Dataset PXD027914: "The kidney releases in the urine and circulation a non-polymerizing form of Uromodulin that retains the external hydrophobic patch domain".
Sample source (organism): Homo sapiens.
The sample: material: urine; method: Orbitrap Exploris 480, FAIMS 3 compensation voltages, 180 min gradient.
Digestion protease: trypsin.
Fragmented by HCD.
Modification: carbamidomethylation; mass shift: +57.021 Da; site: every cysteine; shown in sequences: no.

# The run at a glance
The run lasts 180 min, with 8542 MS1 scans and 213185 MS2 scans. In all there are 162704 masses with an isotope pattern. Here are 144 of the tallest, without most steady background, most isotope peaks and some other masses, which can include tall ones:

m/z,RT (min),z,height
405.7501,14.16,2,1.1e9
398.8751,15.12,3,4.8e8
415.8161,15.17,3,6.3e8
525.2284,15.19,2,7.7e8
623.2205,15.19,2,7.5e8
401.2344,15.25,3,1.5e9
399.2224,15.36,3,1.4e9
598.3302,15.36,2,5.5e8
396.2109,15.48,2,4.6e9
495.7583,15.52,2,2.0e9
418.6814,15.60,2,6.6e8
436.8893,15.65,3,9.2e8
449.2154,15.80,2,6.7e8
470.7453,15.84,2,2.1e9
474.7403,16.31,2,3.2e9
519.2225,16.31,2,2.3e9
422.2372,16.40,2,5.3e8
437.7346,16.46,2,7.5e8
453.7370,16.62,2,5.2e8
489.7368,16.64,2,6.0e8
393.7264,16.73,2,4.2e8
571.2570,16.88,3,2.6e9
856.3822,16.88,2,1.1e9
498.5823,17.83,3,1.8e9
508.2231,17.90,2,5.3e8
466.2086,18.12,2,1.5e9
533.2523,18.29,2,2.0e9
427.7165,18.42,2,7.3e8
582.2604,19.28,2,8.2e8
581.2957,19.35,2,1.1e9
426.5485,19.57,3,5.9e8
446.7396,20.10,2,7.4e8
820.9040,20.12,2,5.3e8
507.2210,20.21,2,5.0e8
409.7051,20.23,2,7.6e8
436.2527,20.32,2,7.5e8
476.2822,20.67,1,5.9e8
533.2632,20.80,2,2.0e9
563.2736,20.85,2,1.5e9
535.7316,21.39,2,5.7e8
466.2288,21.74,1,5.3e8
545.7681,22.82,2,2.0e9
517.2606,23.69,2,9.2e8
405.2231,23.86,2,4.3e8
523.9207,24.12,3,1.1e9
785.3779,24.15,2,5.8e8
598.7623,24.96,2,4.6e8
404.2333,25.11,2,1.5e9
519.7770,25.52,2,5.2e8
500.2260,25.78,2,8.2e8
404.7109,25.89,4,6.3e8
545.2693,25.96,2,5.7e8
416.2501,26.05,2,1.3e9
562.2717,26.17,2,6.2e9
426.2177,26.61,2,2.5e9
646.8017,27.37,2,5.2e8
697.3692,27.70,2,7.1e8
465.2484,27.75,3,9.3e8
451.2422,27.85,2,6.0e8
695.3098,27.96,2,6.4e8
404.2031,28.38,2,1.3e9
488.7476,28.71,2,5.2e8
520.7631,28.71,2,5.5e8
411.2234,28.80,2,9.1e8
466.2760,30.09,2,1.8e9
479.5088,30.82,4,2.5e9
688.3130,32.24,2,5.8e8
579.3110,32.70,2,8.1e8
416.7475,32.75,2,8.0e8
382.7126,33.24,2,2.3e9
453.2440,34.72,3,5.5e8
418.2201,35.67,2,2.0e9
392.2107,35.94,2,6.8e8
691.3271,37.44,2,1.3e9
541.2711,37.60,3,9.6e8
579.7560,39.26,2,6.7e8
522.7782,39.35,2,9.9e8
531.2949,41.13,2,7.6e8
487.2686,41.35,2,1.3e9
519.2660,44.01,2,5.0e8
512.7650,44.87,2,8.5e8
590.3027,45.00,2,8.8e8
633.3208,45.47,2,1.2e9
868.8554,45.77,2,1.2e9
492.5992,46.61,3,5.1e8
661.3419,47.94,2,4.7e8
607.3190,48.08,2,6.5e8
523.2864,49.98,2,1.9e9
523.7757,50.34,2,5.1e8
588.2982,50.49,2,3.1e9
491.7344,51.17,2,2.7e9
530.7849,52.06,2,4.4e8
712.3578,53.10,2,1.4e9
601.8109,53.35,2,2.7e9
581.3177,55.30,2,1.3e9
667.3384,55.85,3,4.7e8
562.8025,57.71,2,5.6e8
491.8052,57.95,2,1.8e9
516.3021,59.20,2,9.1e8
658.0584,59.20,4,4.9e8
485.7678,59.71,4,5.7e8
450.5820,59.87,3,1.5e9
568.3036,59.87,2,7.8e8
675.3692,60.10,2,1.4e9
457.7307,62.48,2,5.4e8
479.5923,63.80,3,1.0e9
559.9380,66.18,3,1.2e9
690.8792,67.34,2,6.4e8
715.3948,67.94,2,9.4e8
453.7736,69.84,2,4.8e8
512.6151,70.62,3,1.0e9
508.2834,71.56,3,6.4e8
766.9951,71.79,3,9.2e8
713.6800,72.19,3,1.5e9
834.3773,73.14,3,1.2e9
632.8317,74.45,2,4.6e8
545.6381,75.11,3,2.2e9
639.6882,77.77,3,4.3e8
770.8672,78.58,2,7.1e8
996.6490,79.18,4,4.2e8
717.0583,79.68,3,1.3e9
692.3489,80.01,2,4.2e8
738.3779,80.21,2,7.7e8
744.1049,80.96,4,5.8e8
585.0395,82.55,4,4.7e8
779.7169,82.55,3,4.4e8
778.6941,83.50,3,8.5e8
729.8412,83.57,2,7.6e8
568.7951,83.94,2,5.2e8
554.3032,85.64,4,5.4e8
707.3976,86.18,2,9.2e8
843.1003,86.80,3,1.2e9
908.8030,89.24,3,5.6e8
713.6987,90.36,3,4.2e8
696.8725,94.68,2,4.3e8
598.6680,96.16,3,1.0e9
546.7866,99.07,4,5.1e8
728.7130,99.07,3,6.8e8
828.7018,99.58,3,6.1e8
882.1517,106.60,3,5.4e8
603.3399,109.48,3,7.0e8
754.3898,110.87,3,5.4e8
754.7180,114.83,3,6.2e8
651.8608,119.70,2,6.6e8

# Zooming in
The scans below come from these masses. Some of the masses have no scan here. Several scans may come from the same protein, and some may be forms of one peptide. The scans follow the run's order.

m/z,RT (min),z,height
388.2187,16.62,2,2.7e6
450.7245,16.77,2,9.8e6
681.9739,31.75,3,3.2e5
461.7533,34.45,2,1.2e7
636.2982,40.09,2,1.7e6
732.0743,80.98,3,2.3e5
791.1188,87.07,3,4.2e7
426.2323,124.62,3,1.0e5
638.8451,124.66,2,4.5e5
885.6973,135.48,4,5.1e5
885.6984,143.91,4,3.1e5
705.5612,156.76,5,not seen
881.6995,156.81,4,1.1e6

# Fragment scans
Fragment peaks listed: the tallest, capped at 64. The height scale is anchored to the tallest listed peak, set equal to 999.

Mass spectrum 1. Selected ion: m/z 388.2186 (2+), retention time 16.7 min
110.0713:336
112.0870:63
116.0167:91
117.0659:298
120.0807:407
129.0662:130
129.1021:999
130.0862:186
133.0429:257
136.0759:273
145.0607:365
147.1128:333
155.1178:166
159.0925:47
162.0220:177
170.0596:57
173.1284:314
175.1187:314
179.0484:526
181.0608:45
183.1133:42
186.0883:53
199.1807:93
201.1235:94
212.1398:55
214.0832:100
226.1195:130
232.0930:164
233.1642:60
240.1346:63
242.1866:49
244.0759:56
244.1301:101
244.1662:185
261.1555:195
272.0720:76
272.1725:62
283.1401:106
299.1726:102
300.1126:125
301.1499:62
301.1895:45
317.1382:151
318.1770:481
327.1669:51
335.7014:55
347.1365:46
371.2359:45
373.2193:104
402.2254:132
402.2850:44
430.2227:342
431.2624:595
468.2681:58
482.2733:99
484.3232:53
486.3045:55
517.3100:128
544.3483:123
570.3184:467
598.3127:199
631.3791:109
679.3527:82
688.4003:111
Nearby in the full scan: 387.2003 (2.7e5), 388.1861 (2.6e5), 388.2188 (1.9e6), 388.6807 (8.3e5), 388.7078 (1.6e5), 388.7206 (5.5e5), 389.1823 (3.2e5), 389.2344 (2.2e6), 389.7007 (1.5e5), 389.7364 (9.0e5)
Top hit: SGSILGNK
Confidence in the match: tentative
Next best: SGSLIGNK [tentative]
Mass alone cannot separate the I and L versions.
Labelled peaks (best match):
y(1)-H2O 129.1021
y(4) 431.2624
y(3) 318.1770
b(2) 145.0607
y(1) 147.1128
a(2) 117.0659
y(2) 261.1555
y(1)-NH3 130.0862
b(3) 232.0930
y(5) 544.3483
y(7) 688.4003
y(6) 631.3791
y(2)-NH3 244.1301
b(3)-H2O 214.0832
y(3)-NH3 301.1499
y(7)-H2O(2+) 335.7014
b(4)-H2O 327.1669

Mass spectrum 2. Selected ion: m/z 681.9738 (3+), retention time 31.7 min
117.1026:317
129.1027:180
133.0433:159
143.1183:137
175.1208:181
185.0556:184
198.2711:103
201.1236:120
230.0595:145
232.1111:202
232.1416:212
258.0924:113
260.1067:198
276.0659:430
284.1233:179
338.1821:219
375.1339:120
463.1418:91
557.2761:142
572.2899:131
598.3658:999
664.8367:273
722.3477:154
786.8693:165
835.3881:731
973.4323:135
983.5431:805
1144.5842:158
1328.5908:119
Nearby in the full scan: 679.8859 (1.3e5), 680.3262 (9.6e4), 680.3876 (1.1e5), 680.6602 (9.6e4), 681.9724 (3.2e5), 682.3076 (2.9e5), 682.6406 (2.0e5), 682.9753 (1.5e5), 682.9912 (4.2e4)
Top hit: VCDPEDGQCPCKPGVIGR
Confidence in the match: firm
Labelled peaks:
y(6) 598.3658
y(9) 983.5431
y(15)(2+) 835.3881
internal CD 276.0659
y(12)(2+) 664.8367
y(2) 232.1416
a(2) 232.1111
b(2) 260.1067
y(1) 175.1208
y(14)(2+) 786.8693
imm. C(cam) 133.0433
y(13)(2+) 722.3477
y(10)(2+) 572.2899
b(3) 375.1339
internal CP 258.0924

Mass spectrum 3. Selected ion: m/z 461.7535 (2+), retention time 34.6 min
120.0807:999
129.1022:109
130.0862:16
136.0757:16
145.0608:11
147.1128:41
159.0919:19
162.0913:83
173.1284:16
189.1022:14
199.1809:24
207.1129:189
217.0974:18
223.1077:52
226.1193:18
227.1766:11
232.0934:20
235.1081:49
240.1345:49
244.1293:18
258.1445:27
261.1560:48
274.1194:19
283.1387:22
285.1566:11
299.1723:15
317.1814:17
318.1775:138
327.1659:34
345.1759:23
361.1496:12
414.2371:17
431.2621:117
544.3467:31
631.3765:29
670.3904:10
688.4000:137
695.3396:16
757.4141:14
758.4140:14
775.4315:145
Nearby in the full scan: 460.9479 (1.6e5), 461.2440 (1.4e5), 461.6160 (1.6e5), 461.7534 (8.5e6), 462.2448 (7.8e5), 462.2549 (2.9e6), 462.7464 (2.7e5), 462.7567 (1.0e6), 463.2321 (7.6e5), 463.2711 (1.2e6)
Top hit: FSGSILGNK
Confidence in the match: tentative
Next best: FSGSLIGNK [tentative]
Mass alone cannot separate the I and L versions.
Labelled peaks (best match):
imm. F 120.0807
a(2) 207.1129
y(8) 775.4315
y(3) 318.1775
y(7) 688.4000
y(4) 431.2621
y(1)-H2O 129.1022
b(2) 235.1081
internal GSI-H2O 240.1345
y(2) 261.1560
y(1) 147.1128
y(5) 544.3467
y(6) 631.3765
internal GSI 258.1445
internal IL-CO 199.1809
internal SGSI 345.1759
internal SGS 232.0934
b(3)-H2O 274.1194
b(2)-H2O 217.0974
y(2)-NH3 244.1293
y(4)-NH3 414.2371
y(1)-NH3 130.0862
y(8)-H2O 757.4141
b(4)-H2O 361.1496
internal IL 227.1766
internal LGN 285.1566
internal SG 145.0608
y(7)-H2O 670.3904

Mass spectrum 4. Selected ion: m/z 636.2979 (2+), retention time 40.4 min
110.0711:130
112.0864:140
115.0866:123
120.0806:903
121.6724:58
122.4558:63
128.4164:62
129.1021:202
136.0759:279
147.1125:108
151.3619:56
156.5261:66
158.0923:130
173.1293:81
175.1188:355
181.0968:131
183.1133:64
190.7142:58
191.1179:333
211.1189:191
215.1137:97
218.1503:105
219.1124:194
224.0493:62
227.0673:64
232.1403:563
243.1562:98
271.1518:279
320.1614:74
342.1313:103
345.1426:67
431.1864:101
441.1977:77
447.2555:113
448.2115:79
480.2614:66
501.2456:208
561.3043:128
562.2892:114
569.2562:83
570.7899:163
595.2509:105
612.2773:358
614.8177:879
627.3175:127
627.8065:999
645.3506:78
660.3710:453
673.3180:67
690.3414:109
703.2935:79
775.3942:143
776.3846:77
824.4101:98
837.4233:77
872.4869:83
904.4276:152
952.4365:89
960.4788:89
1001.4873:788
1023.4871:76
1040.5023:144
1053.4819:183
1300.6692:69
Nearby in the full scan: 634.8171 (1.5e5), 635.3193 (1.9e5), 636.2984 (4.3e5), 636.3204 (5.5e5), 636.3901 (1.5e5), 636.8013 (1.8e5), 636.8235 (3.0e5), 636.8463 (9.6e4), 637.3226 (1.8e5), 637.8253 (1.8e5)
Top hit: FATDFQDSAAAK
Confidence in the match: firm
Labelled peaks:
imm. F 120.0806
a(2) 191.1179
y(1)-H2O 129.1021
b(2) 219.1124
y(10) 1053.4819
y(6) 562.2892
y(5) 447.2555
y(7) 690.3414
y(1) 147.1125
y(2) 218.1503
y(9) 952.4365
b(3) 320.1614
y(7)-NH3 673.3180
internal DSAA 345.1426

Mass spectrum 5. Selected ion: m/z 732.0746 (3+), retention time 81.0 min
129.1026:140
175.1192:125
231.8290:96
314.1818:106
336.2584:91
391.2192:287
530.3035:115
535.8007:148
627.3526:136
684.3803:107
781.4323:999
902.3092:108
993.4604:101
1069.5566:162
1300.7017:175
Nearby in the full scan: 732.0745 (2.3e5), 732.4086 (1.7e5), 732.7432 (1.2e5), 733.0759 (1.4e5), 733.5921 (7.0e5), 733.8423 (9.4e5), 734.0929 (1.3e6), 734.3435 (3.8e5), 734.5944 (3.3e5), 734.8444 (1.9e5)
Top hit: LHGLHLSN[Deamidated]ITVGGIPGPAGGVAR
Confidence in the match: good
Labelled peaks:
y(9) 781.4323
y(9)(2+) 391.2192
b(13) 1300.7017
y(7) 627.3526
y(1) 175.1192
y(6) 530.3035
y(8) 684.3803
y(7)(2+) 314.1818

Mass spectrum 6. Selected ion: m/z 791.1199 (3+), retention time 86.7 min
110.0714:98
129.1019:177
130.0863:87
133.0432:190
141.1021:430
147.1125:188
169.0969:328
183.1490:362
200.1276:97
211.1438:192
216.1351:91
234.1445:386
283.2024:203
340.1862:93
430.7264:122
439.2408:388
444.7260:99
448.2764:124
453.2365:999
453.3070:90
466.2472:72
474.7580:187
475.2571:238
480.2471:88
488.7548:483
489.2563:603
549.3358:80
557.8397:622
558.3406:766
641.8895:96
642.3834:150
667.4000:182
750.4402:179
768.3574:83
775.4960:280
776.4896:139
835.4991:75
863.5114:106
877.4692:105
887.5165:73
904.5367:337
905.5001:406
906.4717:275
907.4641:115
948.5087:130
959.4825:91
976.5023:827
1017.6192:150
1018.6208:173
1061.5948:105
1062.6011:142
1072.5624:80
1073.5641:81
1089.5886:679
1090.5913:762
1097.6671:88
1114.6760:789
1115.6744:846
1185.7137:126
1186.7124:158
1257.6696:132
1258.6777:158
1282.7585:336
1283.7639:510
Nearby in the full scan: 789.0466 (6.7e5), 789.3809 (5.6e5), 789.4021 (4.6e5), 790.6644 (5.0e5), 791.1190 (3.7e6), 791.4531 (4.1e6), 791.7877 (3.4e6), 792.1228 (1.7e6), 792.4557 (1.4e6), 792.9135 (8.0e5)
Top hit: no reliable match

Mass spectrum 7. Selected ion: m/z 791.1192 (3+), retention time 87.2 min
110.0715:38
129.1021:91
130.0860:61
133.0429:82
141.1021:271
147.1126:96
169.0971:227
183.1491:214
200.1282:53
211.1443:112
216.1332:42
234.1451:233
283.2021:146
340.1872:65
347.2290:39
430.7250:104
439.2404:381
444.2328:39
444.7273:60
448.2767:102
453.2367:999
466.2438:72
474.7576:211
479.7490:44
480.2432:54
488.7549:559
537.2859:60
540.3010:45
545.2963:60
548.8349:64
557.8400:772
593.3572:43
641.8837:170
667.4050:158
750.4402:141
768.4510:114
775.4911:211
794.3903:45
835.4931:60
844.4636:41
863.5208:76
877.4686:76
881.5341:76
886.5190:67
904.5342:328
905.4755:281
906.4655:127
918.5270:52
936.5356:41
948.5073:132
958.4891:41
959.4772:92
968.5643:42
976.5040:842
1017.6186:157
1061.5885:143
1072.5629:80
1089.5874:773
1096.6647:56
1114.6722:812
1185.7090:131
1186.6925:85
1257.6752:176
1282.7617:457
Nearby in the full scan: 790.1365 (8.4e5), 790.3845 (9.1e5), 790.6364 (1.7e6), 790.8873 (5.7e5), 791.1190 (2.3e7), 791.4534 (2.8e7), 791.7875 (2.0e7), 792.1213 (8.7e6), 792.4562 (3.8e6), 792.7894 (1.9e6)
Top hit: [Carbamyl]-RMFRLSAALHLLLLFAAGAEK
Confidence in the match: speculative
Labelled peaks:
b(7)(2+) 453.2367
b(8) 976.5040
b(9) 1089.5874
b(8)(2+) 488.7549
b(7) 905.4755
a(9) 1061.5885
a(8) 948.5073
y(1) 147.1126
b(8)-NH3 959.4772
y(1)-H2O 129.1021
b(9)-NH3 1072.5629
a(7) 877.4686
y(1)-NH3 130.0860
b(7)-NH3(2+) 444.7273
b(9)(2+) 545.2963
b(8)-NH3(2+) 480.2432
b(8)-H2O(2+) 479.7490
b(8)-H2O 958.4891
b(7)-H2O(2+) 444.2328
imm. H 110.0715

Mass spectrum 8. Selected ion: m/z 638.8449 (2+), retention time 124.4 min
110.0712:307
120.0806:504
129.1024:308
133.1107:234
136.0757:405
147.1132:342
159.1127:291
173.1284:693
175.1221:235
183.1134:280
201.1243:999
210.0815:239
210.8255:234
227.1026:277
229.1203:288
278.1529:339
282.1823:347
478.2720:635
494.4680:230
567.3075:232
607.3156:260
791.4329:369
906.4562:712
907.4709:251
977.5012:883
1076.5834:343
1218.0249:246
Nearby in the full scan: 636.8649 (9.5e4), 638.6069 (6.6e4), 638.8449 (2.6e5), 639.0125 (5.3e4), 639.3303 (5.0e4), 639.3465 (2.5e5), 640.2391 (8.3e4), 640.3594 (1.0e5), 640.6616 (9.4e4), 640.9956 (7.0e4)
Top hit: LSVADLAESIMK
Confidence in the match: firm
Labelled peaks:
b(2) 201.1243
y(9) 977.5012
y(8) 906.4562
a(2) 173.1284
y(4) 478.2720
y(7) 791.4329
b(3)-H2O 282.1823
y(10) 1076.5834
y(1) 147.1132
y(2) 278.1529
y(1)-H2O 129.1024
internal DL 229.1203
b(2)-H2O 183.1134
y(5) 607.3156

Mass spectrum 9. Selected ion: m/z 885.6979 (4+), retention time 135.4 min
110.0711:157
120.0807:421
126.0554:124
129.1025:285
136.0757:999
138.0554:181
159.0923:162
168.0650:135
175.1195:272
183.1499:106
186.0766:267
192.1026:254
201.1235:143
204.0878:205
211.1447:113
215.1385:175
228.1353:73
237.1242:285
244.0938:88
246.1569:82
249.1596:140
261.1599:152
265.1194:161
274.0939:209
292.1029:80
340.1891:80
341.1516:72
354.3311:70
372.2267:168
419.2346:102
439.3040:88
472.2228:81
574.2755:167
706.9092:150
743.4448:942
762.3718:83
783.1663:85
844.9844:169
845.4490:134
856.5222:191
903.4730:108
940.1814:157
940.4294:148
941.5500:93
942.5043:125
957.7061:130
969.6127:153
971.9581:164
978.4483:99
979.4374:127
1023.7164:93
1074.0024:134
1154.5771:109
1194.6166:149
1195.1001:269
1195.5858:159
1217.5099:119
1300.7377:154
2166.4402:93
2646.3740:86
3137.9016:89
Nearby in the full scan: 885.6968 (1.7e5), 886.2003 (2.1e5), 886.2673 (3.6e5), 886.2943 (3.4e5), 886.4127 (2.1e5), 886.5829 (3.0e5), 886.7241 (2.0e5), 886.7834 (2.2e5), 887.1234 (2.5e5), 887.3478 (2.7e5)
Top hit: YTGN[Deamidated]ASALFILPDQDKM[Oxidation]EEVEAMLLPETLKR
Confidence in the match: speculative
Next best: YTGNASALFILPDQ[Deamidated]DKM[Oxidation]EEVEAMLLPETLKR [speculative]; YTGNASALFILPDQDKM[Oxidation]EEVEAMLLPETLKR with an M+1 precursor [speculative]
A deamidated peptide is hard to tell from a heavier isotope of the unmodified one.
Labelled peaks (best match):
imm. Y 136.0757
y(6) 743.4448
imm. F 120.0807
a(2) 237.1242
y(1) 175.1195
y(7) 856.5222
y(6)(2+) 372.2267
b(2) 265.1194
y(11) 1300.7377
y(8) 969.6127
internal GN[Deamidated]A 244.0938
internal LPE 340.1891

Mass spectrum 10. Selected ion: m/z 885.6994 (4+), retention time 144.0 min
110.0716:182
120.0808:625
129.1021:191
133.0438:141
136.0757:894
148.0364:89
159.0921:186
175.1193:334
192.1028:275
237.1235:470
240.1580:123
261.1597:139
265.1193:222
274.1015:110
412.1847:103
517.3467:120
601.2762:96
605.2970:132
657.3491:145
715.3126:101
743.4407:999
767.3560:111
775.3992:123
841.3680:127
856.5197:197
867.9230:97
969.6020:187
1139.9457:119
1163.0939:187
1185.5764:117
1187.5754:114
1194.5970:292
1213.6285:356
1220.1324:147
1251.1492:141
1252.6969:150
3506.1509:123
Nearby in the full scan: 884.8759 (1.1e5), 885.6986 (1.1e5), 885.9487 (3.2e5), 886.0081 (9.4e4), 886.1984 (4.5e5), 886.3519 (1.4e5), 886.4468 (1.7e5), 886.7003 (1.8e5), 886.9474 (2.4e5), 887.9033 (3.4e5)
Top hit: YTGNASALFILPDQDKMEEVEAM[Oxidation]LLPETLKR with an M+1 precursor
Confidence in the match: tentative
Next best: YTGNASALFILPDQDKM[Oxidation]EEVEAMLLPETLKR with an M+1 precursor [speculative]; YTGN[Deamidated]ASALFILPDQDKM[Oxidation]EEVEAMLLPETLKR [speculative]
Labelled peaks (best match):
y(6) 743.4407
imm. Y 136.0757
imm. F 120.0808
a(2) 237.1235
y(1) 175.1193
y(20)(2+) 1194.5970
b(2) 265.1193
y(7) 856.5197
y(8) 969.6020
y(21)(2+) 1251.1492
internal LF 261.1597
y(4) 517.3467
y(20)-H2O(2+) 1185.5764
internal PDQDKM 715.3126

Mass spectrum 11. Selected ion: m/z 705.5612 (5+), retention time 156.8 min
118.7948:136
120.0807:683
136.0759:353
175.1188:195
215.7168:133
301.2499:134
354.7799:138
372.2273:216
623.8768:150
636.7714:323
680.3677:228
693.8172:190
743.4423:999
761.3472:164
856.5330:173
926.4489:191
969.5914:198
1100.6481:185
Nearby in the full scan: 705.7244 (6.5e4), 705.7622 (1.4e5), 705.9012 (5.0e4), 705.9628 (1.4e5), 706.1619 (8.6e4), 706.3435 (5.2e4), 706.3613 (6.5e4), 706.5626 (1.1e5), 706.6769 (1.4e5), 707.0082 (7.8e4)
Top hit: YTGN[Deamidated]ASALFILPDQDKMEEVEAMLLPETLKR
Confidence in the match: speculative
Next best: YTGNASALFILPDQDKMEEVEAMLLPETLKR with an M+1 precursor [speculative]; YTGNASALFILPDQ[Deamidated]DKMEEVEAMLLPETLKR [speculative]
A deamidated peptide is hard to tell from a heavier isotope of the unmodified one.
Labelled peaks (best match):
y(6) 743.4423
imm. F 120.0807
imm. Y 136.0759
y(6)(2+) 372.2273
y(8) 969.5914
y(1) 175.1188
y(9) 1100.6481
y(7) 856.5330
b(8)-H2O 761.3472

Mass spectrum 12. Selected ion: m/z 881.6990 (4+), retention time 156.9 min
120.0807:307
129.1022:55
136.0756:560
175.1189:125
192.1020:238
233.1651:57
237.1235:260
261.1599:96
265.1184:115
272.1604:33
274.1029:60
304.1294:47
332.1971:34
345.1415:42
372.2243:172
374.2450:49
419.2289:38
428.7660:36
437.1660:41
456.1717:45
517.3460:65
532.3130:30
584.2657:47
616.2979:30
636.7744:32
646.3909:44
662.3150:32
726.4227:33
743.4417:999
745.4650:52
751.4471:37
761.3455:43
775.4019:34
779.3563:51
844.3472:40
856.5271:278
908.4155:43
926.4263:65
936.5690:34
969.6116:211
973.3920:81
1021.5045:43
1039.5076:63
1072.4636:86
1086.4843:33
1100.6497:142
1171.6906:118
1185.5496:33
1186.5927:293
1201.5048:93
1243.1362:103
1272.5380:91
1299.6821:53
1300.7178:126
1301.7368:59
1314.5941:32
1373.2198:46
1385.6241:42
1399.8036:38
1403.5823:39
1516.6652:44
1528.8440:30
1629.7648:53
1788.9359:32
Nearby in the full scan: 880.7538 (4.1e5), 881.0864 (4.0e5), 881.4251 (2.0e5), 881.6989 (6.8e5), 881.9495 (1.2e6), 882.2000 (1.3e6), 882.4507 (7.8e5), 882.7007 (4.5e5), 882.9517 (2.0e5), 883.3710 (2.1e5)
Top hit: YTGN[Deamidated]ASALFILPDQDKMEEVEAMLLPETLKR
Confidence in the match: firm
Labelled peaks:
y(6) 743.4417
imm. Y 136.0756
imm. F 120.0807
y(20)(2+) 1186.5927
y(7) 856.5271
a(2) 237.1235
y(8) 969.6116
y(6)(2+) 372.2243
y(9) 1100.6497
y(11) 1300.7178
y(1) 175.1189
y(10) 1171.6906
b(2) 265.1184
y(21)(2+) 1243.1362
internal LF 261.1599
y(4) 517.3460
b(9) 926.4263
b(10) 1039.5076
internal TGN[Deamidated] 274.1029
internal LF-CO 233.1651
y(22)(2+) 1299.6821
b(8) 779.3563
internal LFI 374.2450
b(3)-H2O 304.1294
internal PDQDK 584.2657
y(23)(2+) 1373.2198
internal PDQD 456.1717
y(5) 646.3909
b(8)-H2O 761.3455
b(9)-H2O 908.4155
b(10)-H2O 1021.5045
internal TGN[Deamidated]A 345.1415
b(4) 437.1660
y(12) 1399.8036
internal SALF 419.2289
y(7)(2+) 428.7660
internal ALF 332.1971
y(6)-NH3 726.4227
internal SAL 272.1604
y(15) 1788.9359
y(13) 1528.8440

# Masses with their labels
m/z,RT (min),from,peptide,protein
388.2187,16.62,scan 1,SGSILGNK (I or L uncertain),IGLV8-61
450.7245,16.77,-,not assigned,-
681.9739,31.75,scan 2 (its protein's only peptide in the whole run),VCDPEDGQCPCKPGVIGR,CELSR2 (rests on one peptide)
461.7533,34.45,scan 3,FSGSILGNK (I or L uncertain),IGLV8-61
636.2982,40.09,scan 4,FATDFQDSAAAK,SERPINA3
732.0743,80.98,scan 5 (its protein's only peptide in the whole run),LHGLHLSN[Deamidated]ITVGGIPGPAGGVAR,CELSR2 (rests on one peptide)
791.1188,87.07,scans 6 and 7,[Carbamyl]-RMFRLSAALHLLLLFAAGAEK (only a guess),"GLG1, if the peptide is right"
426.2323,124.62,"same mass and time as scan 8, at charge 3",LSVADLAESIMK,LDHA
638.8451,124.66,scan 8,LSVADLAESIMK,LDHA
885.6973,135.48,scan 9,YTGN[Deamidated]ASALFILPDQDKM[Oxidation]EEVEAMLLPETLKR (only a guess),"SERPINA3, if the peptide is right"
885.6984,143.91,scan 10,YTGNASALFILPDQDKMEEVEAM[Oxidation]LLPETLKR with an M+1 precursor (modification uncertain),SERPINA3
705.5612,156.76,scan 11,YTGN[Deamidated]ASALFILPDQDKMEEVEAMLLPETLKR (only a guess),"SERPINA3, if the peptide is right"
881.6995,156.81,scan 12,YTGN[Deamidated]ASALFILPDQDKMEEVEAMLLPETLKR,SERPINA3

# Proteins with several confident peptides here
- Scans 1 and 3: 2 peptides of Immunoglobulin lambda variable 8-61 (IGLV8-61, A0A075B6I0). These scans cover residues 88-96 of its 122 residues.
- Scans 2 and 5: 2 peptides of Cadherin EGF LAG seven-pass G-type receptor 2 (CELSR2, Q9HCU4). These scans cover residues 1734-1756 and 1935-1952 of its 2923 residues.
- Scans 4, 10 and 12: 2 peptides of Alpha-1-antichymotrypsin (SERPINA3, P01011). These scans cover residues 166-177 and 268-298 of its 423 residues. Scans 9 and 11 may belong here too.